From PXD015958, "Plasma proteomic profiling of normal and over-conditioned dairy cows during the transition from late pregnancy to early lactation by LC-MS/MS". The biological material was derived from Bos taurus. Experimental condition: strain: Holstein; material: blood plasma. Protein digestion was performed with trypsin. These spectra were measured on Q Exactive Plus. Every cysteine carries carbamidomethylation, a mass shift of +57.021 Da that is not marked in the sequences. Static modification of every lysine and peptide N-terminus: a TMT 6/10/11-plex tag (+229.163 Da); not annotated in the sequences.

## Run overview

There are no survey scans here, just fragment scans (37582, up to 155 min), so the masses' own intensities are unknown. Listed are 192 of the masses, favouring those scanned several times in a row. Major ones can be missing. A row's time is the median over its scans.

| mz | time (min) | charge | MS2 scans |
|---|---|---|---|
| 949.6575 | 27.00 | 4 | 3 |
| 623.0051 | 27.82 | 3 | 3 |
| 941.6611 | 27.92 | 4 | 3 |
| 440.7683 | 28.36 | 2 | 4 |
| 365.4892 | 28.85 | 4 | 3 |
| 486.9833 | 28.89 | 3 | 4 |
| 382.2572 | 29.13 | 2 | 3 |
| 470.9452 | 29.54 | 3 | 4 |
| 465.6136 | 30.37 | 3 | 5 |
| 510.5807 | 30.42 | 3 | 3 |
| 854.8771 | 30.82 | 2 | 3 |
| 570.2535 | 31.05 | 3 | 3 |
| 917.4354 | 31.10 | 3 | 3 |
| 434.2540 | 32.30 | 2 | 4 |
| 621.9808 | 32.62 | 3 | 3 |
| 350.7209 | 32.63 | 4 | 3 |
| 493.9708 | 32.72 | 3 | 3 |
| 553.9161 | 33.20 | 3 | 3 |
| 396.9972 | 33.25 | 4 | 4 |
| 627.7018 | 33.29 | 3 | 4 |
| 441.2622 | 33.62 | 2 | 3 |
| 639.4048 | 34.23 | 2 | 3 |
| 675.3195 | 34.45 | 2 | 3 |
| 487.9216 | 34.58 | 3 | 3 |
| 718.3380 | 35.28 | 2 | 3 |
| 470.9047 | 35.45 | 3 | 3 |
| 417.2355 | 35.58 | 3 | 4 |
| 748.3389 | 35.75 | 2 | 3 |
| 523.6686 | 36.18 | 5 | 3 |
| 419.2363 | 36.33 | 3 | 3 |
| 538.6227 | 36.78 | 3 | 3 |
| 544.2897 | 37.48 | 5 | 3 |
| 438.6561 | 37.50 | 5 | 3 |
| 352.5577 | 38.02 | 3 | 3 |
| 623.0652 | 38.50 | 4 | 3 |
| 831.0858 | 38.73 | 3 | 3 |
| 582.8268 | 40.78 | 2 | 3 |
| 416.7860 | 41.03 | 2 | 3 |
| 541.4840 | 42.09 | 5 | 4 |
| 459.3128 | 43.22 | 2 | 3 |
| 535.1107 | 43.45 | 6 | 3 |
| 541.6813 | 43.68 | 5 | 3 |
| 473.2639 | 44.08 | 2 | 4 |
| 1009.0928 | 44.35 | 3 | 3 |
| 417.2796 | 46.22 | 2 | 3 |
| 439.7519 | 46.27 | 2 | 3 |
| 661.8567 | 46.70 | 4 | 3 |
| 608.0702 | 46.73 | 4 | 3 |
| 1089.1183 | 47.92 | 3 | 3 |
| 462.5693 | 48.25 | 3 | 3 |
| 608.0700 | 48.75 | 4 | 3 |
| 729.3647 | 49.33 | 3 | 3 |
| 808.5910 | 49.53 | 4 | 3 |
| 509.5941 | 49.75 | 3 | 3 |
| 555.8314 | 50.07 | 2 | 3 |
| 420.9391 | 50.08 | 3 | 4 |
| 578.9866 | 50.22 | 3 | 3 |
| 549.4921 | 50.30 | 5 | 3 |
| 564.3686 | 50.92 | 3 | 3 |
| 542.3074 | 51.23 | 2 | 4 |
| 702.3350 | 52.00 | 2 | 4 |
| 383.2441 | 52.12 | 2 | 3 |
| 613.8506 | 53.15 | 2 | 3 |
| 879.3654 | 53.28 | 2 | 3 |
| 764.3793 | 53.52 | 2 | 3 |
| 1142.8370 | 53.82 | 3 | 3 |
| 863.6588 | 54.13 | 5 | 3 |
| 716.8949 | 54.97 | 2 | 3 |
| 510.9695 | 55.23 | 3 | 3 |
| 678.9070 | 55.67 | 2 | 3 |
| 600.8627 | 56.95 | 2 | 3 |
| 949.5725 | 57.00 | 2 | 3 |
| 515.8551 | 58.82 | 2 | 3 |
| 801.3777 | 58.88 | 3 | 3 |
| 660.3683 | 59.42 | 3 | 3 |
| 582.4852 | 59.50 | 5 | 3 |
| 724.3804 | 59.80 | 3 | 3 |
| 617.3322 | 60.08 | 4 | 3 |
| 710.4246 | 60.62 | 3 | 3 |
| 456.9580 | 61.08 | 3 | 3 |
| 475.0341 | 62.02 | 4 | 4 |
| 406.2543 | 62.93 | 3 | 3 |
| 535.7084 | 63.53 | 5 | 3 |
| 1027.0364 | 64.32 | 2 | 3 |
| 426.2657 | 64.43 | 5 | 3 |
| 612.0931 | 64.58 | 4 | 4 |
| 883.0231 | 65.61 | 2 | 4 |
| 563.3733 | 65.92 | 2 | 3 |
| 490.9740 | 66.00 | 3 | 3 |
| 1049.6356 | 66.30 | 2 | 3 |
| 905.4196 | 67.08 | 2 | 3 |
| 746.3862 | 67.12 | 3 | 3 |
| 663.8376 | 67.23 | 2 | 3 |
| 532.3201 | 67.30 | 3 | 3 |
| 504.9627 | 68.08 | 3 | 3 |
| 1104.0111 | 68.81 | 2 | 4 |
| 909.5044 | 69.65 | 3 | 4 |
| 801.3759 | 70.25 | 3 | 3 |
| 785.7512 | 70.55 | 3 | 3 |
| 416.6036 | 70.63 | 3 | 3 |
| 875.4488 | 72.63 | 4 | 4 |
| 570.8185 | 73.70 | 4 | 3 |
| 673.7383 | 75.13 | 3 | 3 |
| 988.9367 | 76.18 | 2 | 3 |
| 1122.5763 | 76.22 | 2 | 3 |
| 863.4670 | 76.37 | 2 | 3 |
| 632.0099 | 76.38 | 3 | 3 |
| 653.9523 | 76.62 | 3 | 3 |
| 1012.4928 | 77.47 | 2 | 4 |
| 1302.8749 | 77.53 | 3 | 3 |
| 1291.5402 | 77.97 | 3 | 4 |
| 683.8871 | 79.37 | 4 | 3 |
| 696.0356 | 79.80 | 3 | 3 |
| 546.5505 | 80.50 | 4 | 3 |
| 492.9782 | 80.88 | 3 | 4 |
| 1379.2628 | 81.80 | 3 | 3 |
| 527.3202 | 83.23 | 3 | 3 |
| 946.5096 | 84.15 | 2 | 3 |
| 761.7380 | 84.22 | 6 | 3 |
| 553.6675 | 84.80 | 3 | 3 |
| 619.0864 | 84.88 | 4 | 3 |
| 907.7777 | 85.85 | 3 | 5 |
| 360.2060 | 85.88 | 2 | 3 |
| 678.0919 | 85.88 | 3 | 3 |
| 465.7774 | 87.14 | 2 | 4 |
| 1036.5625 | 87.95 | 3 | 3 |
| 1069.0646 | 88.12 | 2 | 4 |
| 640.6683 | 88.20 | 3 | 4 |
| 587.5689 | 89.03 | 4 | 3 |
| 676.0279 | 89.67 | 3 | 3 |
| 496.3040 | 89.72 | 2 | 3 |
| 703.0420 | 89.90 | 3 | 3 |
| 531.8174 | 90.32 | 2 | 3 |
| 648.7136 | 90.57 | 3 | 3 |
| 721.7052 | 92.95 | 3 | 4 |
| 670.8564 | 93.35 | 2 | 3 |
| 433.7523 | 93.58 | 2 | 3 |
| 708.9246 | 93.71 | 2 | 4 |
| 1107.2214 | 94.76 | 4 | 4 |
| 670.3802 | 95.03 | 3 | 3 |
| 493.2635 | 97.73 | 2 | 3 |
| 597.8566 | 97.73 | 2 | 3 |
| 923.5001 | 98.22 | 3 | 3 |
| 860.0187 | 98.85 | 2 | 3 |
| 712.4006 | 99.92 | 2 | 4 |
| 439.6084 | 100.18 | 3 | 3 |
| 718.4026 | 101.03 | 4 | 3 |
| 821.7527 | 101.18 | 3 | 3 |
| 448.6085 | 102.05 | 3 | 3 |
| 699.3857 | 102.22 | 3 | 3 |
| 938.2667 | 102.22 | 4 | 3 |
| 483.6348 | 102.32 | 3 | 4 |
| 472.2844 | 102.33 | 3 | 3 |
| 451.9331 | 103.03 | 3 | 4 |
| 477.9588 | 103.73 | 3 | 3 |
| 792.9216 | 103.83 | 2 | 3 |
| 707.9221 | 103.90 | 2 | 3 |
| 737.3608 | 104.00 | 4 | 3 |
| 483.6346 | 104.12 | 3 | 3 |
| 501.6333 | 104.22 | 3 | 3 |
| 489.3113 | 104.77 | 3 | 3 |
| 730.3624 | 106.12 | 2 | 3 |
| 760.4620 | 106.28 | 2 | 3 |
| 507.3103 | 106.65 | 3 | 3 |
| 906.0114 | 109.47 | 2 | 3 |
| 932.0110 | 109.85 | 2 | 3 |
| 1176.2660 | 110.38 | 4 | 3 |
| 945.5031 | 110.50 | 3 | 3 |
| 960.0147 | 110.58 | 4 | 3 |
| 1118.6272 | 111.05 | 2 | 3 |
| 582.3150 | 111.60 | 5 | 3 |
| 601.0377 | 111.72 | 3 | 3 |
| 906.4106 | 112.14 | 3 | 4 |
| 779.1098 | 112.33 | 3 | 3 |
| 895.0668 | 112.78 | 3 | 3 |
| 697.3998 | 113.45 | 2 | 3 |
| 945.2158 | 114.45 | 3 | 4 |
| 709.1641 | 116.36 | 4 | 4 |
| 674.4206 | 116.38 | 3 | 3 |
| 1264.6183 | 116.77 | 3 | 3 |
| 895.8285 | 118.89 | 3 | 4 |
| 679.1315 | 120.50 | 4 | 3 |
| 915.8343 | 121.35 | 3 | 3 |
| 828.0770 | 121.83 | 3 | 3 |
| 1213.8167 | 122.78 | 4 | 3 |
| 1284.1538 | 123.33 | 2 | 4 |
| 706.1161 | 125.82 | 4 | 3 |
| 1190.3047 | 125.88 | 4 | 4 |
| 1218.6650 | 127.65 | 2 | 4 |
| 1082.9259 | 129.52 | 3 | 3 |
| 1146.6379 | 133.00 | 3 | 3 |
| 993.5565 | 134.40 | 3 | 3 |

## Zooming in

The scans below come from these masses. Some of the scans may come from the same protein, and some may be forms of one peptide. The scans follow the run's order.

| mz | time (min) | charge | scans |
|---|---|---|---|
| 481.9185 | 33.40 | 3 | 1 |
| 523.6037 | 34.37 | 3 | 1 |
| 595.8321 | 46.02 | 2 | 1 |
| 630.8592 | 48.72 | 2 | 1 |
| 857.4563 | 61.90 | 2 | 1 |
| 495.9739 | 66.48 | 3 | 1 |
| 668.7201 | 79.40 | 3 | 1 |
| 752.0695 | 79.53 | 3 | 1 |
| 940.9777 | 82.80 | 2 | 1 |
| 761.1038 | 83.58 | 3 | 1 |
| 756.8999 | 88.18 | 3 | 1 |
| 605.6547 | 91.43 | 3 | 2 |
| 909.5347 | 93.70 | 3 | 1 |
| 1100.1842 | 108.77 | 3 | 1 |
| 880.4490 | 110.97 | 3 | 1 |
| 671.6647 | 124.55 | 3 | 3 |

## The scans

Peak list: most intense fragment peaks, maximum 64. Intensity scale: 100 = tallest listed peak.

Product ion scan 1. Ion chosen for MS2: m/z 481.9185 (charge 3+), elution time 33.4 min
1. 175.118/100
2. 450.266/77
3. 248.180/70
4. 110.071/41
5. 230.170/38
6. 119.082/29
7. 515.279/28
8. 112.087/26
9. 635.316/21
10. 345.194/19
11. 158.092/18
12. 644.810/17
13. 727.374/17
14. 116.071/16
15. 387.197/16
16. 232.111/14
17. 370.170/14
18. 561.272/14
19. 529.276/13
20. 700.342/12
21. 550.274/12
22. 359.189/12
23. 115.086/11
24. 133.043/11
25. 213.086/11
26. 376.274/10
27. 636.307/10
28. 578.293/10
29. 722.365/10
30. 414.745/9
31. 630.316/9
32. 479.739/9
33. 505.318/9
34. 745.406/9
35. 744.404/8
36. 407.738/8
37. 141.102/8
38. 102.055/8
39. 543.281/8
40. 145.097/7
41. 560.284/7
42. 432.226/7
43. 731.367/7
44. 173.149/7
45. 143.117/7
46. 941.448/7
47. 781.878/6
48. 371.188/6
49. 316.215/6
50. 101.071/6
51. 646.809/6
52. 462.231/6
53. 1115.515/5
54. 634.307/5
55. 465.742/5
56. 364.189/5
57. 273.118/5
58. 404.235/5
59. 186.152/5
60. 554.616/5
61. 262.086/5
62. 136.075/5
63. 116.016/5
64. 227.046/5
Interpreted peaks:
mz,ion
175.118,y1+
230.170,intact tag
112.087,imm R-NH3
635.316,b10++
345.194,b1+
158.092,y1-NH3+
727.374,y7+
387.197,y3+
370.170,y3-NH3+
561.272,b3+
529.276,b8++
700.342,b4-NH3+
550.274,y10++
359.189,b4++
722.365,prec++
630.316,y6+
479.739,b7++
102.055,imm E
543.281,y5+
432.226,b2+
941.448,b7-NH3+
364.189,y7++
273.118,y2-NH3+
404.235,a2+
Top candidate: DSERPSGVPDR (confidence 0.75)

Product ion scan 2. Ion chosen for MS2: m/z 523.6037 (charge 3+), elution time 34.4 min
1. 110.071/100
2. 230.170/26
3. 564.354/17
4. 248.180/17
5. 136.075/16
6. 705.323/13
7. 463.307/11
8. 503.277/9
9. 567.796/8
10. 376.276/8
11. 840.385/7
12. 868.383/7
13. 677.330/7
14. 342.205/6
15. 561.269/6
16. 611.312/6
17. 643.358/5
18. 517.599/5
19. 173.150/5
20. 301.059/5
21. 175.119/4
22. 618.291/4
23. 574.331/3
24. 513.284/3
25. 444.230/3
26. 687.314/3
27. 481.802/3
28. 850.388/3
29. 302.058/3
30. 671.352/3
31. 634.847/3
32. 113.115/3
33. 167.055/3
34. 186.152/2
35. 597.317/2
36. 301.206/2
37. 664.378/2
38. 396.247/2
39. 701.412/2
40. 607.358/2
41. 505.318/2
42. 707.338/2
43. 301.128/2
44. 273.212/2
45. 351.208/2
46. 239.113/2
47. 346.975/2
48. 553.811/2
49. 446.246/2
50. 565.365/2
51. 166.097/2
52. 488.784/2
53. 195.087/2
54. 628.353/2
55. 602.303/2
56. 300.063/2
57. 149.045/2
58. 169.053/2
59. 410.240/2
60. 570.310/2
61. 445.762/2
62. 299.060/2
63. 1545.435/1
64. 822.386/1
Interpreted peaks:
mz,ion
110.071,imm H
230.170,intact tag
564.354,y3+
136.075,imm Y
705.323,b5+
463.307,y2+
376.276,y1+
868.383,b6+
677.330,a5+
342.205,y4-H2O++
561.269,b3+
517.599,prec-H2O+++
618.291,b4+
687.314,b5-H2O+
701.412,y4+
301.128,YH internal
351.208,y4++
239.113,HT internal
446.246,b2+
Top candidate: SEDGSYHTSK (confidence 0.99)
From: Complement C3 (LOC528040, E1B805)

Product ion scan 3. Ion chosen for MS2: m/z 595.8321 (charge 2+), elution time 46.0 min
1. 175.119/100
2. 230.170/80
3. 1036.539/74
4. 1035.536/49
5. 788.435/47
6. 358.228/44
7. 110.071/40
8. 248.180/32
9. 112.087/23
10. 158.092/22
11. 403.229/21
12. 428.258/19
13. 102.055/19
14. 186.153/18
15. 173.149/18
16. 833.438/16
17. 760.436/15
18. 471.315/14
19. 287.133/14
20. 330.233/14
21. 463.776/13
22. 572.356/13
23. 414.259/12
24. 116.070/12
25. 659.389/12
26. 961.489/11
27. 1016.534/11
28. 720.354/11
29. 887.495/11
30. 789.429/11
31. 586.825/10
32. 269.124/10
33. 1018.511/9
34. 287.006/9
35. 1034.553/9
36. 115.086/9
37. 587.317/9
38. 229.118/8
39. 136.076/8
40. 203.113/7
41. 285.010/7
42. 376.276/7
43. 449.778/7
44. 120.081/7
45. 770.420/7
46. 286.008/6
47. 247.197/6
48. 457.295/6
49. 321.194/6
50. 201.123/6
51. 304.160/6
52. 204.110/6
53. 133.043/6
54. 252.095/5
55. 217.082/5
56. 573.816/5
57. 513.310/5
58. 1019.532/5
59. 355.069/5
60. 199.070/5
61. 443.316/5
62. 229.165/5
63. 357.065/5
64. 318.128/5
Interpreted peaks:
mz,ion
175.119,y1+
230.170,intact tag
788.435,b5+
358.228,b1+
112.087,imm R-NH3
158.092,y1-NH3+
403.229,y3+
102.055,imm E
833.438,y7+
760.436,a5+
471.315,b2+
287.133,y2-NH3+
330.233,a1+
572.356,b3+
659.389,b4+
1016.534,b7+
720.354,y6+
887.495,b6+
586.825,prec-H2O++
587.317,prec-NH3++
770.420,b5-H2O+
304.160,y2+
443.316,a2+
318.128,TSE internal
Top candidate: QLTSEVER (confidence 0.99)
From: Complement C3 (LOC528040, E1B805)

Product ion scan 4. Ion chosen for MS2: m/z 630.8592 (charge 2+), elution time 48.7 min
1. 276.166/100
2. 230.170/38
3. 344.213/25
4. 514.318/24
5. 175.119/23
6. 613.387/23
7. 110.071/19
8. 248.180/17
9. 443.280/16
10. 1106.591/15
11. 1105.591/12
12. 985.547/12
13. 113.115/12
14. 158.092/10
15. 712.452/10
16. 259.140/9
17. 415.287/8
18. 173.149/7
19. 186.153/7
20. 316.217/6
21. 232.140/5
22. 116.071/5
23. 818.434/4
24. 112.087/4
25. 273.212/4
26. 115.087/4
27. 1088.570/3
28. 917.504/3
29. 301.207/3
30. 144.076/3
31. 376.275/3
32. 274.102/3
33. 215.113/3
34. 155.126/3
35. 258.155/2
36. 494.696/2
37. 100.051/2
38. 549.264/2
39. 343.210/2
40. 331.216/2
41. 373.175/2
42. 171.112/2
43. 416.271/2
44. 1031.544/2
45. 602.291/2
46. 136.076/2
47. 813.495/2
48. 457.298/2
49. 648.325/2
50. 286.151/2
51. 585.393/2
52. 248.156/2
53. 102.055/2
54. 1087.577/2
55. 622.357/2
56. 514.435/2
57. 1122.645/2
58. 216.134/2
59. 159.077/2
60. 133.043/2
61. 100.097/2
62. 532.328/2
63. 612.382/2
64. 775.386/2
Interpreted peaks:
mz,ion
276.166,y2+
230.170,intact tag
344.213,b1+
514.318,b3+
175.119,y1+
613.387,b4+
443.280,b2+
985.547,b8+
158.092,y1-NH3+
712.452,b5+
259.140,y2-NH3+
415.287,a2+
316.217,a1+
818.434,y8+
112.087,imm R-NH3
917.504,y9+
274.102,TGD internal
258.155,y2-H2O+
549.264,y5+
171.112,VA internal
813.495,b6+
648.325,y6+
585.393,a4+
159.077,TG internal
Top candidate: NVAVVTGDTR (confidence 0.99)
From: Extracellular matrix protein 1 (ECM1, A0ABI0P3X9)

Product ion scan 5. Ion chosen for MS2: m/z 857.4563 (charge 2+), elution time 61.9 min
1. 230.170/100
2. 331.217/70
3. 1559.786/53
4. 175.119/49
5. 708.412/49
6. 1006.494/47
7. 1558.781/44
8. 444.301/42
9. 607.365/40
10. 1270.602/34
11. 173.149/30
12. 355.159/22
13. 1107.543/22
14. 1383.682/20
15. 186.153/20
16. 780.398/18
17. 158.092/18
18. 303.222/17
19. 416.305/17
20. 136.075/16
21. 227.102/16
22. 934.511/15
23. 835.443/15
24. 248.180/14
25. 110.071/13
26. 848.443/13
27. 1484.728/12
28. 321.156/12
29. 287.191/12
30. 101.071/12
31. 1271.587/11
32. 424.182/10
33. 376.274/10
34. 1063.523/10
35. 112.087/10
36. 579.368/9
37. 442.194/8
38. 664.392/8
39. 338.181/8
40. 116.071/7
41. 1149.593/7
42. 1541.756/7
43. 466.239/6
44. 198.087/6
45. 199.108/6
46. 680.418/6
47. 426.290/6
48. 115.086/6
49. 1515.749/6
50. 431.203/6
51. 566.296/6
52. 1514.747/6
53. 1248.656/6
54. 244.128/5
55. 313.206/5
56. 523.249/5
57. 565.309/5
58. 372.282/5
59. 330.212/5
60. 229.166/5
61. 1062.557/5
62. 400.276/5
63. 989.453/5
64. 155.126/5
Interpreted peaks:
mz,ion
230.170,intact tag
331.217,b1+
175.119,y1+
708.412,b4+
1006.494,y8+
444.301,b2+
607.365,b3+
1270.602,y10+
355.159,PEQ internal
1107.543,y9+
1383.682,y11+
780.398,y6+
158.092,y1-NH3+
303.222,a1+
416.305,a2+
136.075,imm Y
227.102,PE internal
934.511,b6+
848.443,prec-H2O++
321.156,y2-NH3+
101.071,imm Q
112.087,imm R-NH3
579.368,a3+
442.194,PEQS internal
338.181,y2+
1149.593,b8+
466.239,y3+
199.108,TP internal
680.418,a4+
426.290,b2-H2O+
1248.656,b9+
565.309,y4+
1062.557,b7+
Top candidate: TIYTPEQSVQYR (confidence 0.99)
From: Complement C3 (LOC528040, E1B805)

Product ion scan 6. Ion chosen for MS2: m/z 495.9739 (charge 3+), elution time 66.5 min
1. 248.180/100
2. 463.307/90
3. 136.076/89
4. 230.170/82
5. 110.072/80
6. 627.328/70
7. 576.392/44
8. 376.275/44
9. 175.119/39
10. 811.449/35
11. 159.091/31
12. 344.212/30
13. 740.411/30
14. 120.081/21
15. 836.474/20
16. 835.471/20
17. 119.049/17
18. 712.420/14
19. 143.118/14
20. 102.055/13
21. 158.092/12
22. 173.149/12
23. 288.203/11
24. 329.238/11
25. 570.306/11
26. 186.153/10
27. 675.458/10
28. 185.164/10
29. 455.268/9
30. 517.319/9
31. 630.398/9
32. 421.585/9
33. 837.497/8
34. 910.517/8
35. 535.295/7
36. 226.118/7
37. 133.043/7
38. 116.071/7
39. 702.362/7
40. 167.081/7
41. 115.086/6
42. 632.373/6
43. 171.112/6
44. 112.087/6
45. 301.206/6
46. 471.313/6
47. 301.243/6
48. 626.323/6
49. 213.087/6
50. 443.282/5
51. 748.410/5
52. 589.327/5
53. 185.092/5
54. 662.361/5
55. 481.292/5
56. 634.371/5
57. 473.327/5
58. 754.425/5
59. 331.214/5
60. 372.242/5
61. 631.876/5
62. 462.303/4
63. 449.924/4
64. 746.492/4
Interpreted peaks:
mz,ion
463.307,y2+
230.170,intact tag
627.328,b4+
576.392,y3+
376.275,y1+
811.449,b6+
344.212,b1+
740.411,b5+
712.420,a5+
102.055,imm E
570.306,b3+
675.458,y4+
910.517,b7+
746.492,y5+
Top candidate: NPEGIAVISK (confidence 0.99)
From: Complement C3 (LOC528040, E1B805)

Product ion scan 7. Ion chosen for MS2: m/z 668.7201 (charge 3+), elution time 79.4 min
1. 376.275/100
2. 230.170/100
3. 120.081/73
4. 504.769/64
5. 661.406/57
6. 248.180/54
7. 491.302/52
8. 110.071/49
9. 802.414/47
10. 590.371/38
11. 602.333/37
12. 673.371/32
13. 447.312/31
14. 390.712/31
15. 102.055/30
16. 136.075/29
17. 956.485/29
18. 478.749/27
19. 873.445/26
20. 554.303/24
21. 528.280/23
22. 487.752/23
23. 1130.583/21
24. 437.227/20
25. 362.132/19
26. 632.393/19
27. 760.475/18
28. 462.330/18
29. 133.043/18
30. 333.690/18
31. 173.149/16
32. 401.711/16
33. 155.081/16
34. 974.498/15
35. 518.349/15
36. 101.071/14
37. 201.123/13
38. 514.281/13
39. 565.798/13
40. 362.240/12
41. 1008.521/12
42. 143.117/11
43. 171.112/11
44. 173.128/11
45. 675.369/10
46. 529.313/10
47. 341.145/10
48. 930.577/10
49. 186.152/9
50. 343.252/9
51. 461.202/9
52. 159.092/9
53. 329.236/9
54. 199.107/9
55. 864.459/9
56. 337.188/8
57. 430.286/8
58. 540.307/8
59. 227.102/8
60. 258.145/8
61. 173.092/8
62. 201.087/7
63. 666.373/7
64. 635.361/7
Interpreted peaks:
mz,ion
376.275,y1+
230.170,intact tag
661.406,y4+
491.302,y2+
802.414,b6+
590.371,y3+
602.333,b4+
673.371,b5+
102.055,imm E
956.485,b8-H2O+
873.445,b7+
1130.583,b10+
760.475,y5+
974.498,b8+
930.577,y7+
329.236,b1+
430.286,b2+
258.145,TVG internal
Top candidate: VTGDAEATVGLVAVDK picked at isotope +1 (confidence 0.99)
From: Complement C3 (LOC528040, E1B805)

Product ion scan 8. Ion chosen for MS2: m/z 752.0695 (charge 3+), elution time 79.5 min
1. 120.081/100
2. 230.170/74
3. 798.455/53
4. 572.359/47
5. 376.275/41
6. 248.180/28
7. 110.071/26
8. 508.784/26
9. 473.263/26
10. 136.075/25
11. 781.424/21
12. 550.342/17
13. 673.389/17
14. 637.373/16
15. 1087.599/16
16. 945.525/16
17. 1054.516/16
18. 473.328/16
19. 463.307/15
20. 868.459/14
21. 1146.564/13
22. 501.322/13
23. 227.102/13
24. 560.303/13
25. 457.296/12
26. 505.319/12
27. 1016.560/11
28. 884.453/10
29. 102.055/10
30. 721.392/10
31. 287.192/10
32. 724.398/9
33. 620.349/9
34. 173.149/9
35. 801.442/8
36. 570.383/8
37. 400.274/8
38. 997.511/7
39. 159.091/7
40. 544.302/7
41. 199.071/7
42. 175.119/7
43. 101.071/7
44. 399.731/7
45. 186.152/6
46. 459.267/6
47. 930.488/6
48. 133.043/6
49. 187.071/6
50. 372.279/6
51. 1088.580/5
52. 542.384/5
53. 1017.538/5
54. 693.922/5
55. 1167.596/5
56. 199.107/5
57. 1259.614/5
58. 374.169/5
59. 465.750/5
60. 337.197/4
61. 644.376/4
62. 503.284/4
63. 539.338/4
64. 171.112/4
Interpreted peaks:
mz,ion
120.081,imm F
230.170,intact tag
798.455,b6+
572.359,b4+
376.275,y1+
781.424,y6+
550.342,y3+
637.373,y4+
1087.599,b9+
945.525,b7+
1054.516,y9+
473.328,a3+
463.307,y2+
868.459,y7+
501.322,b3+
227.102,PE internal
1016.560,b8+
102.055,imm E
724.398,y5+
620.349,y4-NH3+
997.511,y8+
187.071,GE internal
1167.596,y10+
199.107,PE-CO internal
374.169,PEF internal
171.112,GL internal
Top candidate: TGLAPEFAALGESGSSSSK (confidence 0.99)
From: Fibrinogen alpha chain (FGA, P02672)

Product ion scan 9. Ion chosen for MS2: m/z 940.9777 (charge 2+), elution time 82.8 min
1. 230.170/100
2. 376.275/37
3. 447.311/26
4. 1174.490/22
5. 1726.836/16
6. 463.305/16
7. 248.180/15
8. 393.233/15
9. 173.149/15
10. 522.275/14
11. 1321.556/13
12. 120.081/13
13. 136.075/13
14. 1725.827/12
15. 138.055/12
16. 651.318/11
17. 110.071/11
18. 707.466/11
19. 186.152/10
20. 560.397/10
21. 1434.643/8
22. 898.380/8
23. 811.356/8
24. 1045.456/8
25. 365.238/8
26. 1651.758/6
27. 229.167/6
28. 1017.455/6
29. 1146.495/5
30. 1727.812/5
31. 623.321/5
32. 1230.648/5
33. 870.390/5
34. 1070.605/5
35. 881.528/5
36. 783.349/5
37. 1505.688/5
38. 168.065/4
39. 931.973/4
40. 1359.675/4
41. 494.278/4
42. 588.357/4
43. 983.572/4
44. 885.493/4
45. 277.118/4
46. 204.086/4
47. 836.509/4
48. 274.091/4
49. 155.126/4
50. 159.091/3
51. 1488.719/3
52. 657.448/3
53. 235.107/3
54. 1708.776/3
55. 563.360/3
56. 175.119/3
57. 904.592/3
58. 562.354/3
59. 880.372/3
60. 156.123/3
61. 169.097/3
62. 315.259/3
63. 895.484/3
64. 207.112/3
Interpreted peaks:
mz,ion
230.170,intact tag
376.275,y1+
447.311,y2+
1174.490,b7+
393.233,b1+
522.275,b2+
1321.556,b8+
120.081,imm F
136.075,imm Y
651.318,b3+
707.466,y4+
560.397,y3+
1434.643,b9+
898.380,b5+
811.356,b4+
1045.456,b6+
365.238,a1+
1017.455,a6+
1146.495,a7+
623.321,a3+
1230.648,y8+
870.390,a5+
1070.605,y7+
783.349,a4+
1505.688,b10+
931.973,prec-H2O++
1359.675,y9+
494.278,a2+
983.572,y6+
277.118,FE internal
836.509,y5+
1488.719,y10+
235.107,SF internal
880.372,b5-H2O+
207.112,SF-CO internal
Top candidate: YEECSFEFIAK (confidence 0.99)
From: CD59 glycoprotein (CD59, Q32PA1)

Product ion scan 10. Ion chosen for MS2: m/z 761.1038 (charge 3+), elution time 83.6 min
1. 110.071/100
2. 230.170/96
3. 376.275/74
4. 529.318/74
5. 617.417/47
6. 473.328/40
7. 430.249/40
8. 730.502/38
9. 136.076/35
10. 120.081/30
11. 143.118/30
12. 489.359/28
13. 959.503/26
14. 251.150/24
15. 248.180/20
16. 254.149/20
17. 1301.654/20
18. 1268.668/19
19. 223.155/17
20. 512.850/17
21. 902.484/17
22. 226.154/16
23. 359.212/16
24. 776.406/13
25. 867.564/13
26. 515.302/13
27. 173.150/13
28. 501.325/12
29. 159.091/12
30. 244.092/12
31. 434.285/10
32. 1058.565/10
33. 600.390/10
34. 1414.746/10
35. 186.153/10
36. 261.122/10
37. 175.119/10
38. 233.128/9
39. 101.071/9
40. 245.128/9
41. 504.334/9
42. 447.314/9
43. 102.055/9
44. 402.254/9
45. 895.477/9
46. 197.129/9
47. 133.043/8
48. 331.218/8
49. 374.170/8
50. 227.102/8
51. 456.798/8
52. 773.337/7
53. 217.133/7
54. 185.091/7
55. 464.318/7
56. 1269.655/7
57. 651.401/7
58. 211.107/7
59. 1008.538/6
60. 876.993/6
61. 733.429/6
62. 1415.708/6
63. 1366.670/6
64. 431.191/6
Interpreted peaks:
mz,ion
110.071,imm H
230.170,intact tag
376.275,y1+
529.318,b3+
617.417,y3+
430.249,b2+
730.502,y4+
120.081,imm F
489.359,y2+
959.503,b7+
251.150,LH internal
1301.654,b10+
223.155,LH-CO internal
902.484,b6+
359.212,b1+
776.406,b12++
867.564,y5+
501.325,a3+
244.092,QD internal
434.285,y5++
1058.565,b8+
600.390,y3-NH3+
1414.746,b11+
101.071,imm Q
245.128,PF internal
102.055,imm E
402.254,a2+
197.129,VP internal
331.218,a1+
374.170,PFE internal
217.133,PF-CO internal
876.993,y13++
431.191,PFEG internal
Top candidate: EAVPFEGVQDLHIQIK (confidence 0.99)
From: Complement C3 (LOC528040, E1B805)

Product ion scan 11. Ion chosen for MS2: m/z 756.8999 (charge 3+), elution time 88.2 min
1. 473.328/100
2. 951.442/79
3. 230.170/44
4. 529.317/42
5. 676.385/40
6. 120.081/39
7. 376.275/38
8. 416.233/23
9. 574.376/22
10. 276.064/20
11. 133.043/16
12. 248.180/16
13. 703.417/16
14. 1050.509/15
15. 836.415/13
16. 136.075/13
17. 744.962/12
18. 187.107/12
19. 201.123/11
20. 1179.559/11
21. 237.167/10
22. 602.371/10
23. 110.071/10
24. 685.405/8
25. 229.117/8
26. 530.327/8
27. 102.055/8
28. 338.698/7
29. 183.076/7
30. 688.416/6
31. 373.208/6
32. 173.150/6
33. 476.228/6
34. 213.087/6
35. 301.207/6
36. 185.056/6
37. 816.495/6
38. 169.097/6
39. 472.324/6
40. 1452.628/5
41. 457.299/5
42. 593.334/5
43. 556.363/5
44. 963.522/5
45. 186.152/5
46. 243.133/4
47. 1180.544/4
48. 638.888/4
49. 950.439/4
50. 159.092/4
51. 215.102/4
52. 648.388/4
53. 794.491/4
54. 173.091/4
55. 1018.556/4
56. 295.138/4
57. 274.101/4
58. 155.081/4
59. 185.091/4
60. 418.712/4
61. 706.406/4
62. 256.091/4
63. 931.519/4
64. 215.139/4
Interpreted peaks: -
Top candidate: no confident match

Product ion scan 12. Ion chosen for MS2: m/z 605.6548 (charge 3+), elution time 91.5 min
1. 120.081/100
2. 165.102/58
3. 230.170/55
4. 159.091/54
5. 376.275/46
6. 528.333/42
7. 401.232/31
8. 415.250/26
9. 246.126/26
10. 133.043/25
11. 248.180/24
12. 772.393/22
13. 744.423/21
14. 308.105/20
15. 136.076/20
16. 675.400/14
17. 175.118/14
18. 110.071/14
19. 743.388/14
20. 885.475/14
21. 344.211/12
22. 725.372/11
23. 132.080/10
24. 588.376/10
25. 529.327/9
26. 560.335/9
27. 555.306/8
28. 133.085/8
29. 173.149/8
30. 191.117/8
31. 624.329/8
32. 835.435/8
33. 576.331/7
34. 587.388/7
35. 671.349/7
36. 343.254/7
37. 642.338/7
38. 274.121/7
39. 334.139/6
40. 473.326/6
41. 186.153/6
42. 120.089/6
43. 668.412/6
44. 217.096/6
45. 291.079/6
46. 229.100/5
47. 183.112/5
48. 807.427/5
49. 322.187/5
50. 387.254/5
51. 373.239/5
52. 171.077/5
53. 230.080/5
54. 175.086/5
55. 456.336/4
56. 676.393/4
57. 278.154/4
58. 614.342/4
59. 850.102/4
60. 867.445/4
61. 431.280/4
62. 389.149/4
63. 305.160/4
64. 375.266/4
Interpreted peaks:
mz,ion
120.081,imm F
230.170,intact tag
159.091,imm W
401.232,b2+
772.393,y6+
136.076,imm Y
175.118,y1+
743.388,b6+
885.475,y7+
725.372,b6-H2O+
555.306,b4+
624.329,b5-H2O+
671.349,y5+
642.338,b5+
322.187,y2+
373.239,a2+
614.342,a5+
305.160,y2-NH3+
Top candidate: GNPGSTWLTSYVFR picked at isotope +1 (confidence 0.99)
From: Complement C3 (LOC528040, E1B805)

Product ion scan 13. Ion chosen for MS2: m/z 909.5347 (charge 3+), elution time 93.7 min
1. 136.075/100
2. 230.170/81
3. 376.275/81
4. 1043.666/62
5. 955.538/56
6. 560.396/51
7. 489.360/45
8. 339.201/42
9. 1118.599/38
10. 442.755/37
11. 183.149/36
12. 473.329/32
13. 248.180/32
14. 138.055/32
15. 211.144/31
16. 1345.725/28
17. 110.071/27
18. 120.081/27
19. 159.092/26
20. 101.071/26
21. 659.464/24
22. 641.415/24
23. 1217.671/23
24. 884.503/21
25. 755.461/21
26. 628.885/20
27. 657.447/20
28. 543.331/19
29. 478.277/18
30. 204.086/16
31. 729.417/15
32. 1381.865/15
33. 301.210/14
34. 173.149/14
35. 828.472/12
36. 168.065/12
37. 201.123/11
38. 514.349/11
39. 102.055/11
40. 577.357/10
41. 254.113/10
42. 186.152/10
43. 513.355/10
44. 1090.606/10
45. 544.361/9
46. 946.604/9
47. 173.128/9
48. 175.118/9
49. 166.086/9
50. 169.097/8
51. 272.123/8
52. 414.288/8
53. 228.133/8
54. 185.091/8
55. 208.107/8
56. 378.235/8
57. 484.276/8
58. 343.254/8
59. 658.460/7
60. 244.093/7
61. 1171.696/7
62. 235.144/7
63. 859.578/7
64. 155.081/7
Interpreted peaks:
mz,ion
136.075,imm Y
230.170,intact tag
376.275,y1+
1043.666,y8+
955.538,b7+
560.396,y3+
489.360,y2+
339.201,QPI internal
1118.599,b8+
183.149,PI-CO internal
211.144,PI internal
1345.725,b10+
101.071,imm Q
659.464,y4+
641.415,b4+
1217.671,b9+
884.503,b6+
755.461,b5+
1381.865,y11+
201.123,SL internal
102.055,imm E
577.357,y9-H2O++
254.113,PSS-H2O internal
513.355,b3+
1090.606,a8+
946.604,y7+
173.128,SL-CO internal
272.123,PSS internal
228.133,VQ internal
185.091,PS internal
484.276,PSSLV internal
343.254,b1+
244.093,NE internal
859.578,y6+
Top candidate: IGLQNEAYVQPIQPSSLVALK (confidence 0.99)
From: Complement C3 (LOC528040, E1B805)

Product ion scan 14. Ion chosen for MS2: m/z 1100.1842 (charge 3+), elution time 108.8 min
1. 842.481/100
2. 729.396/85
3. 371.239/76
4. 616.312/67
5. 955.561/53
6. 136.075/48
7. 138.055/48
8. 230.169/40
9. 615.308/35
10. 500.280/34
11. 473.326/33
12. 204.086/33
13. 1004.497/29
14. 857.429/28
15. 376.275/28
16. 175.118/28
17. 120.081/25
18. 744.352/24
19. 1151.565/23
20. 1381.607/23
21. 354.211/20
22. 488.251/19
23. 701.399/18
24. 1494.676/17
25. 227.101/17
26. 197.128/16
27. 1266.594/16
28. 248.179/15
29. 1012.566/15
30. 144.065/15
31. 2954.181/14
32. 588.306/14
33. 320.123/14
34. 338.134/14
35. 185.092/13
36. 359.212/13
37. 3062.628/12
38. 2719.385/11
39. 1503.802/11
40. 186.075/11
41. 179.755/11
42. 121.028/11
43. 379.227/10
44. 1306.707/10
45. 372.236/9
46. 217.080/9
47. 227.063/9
Interpreted peaks:
mz,ion
842.481,b5+
729.396,b4+
371.239,y3+
616.312,b3+
955.561,b6+
230.169,intact tag
615.308,y5+
500.280,y4+
1004.497,y8+
857.429,y7+
175.118,y1+
120.081,imm F
744.352,y6+
1151.565,y9+
1381.607,y11+
354.211,y3-NH3+
488.251,b2+
701.399,a4+
227.101,EP internal
197.128,PV internal
1266.594,y10+
359.212,b1+
217.080,TD internal
Top candidate: EEQLLLGTTDEDDDLDDFFLEDEPVR picked at isotope +1 (confidence 0.99)
From: Complement C3 (LOC528040, E1B805)

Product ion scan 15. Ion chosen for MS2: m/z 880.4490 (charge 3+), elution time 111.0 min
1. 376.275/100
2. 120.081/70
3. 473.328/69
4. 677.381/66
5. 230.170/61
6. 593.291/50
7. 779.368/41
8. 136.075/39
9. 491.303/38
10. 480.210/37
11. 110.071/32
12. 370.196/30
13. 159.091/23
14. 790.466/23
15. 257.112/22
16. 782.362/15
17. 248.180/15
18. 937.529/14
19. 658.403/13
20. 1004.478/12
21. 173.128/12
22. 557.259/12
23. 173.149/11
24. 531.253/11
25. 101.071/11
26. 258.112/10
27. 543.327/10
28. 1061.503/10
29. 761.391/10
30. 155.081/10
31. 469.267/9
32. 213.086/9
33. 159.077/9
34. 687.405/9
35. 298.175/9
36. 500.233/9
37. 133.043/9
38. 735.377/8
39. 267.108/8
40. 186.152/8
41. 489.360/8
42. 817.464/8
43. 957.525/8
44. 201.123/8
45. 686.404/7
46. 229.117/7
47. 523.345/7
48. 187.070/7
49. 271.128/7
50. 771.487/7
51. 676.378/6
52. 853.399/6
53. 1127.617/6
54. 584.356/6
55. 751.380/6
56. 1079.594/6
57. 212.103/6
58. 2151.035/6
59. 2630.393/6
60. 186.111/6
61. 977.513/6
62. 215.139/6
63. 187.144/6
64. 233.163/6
Interpreted peaks: -
Top candidate: no reliable match

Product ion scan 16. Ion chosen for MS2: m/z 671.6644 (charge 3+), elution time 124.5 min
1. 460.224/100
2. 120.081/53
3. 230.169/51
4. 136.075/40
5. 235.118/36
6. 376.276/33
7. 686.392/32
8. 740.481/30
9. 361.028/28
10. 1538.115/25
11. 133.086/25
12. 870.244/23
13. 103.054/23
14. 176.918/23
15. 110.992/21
Interpreted peaks: -
Top candidate: unknown

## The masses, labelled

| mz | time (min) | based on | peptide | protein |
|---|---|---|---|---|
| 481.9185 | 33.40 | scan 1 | DSERPSGVPDR (uncertain) | - |
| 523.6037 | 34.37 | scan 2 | SEDGSYHTSK | Complement C3 (E1B805) |
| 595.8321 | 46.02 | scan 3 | QLTSEVER | Complement C3 (E1B805) |
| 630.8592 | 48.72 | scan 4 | NVAVVTGDTR | ECM1 |
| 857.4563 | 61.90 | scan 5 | TIYTPEQSVQYR | Complement C3 (E1B805) |
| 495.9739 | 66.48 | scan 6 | NPEGIAVISK | Complement C3 (E1B805) |
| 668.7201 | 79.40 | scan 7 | VTGDAEATVGLVAVDK picked at isotope +1 | Complement C3 (E1B805) |
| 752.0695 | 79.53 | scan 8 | TGLAPEFAALGESGSSSSK | FGA |
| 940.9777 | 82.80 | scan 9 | YEECSFEFIAK | CD59 |
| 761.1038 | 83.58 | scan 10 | EAVPFEGVQDLHIQIK | Complement C3 (E1B805) |
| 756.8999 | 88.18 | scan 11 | unknown | - |
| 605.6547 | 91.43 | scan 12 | GNPGSTWLTSYVFR picked at isotope +1 | Complement C3 (E1B805) |
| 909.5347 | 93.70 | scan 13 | IGLQNEAYVQPIQPSSLVALK | Complement C3 (E1B805) |
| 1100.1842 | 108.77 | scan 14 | EEQLLLGTTDEDDDLDDFFLEDEPVR picked at isotope +1 | Complement C3 (E1B805) |
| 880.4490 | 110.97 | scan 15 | unknown | - |
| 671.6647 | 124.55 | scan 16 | unknown | - |

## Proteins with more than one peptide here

- Scans 2, 3, 5, 6, 7, 10, 12, 13 and 14: 9 peptides of Complement C3 (LOC528040, E1B805). These scans cover residues 144-155, 176-185, 563-599, 743-768, 1056-1079, 1286-1301 and 1420-1427 of its 1662 residues.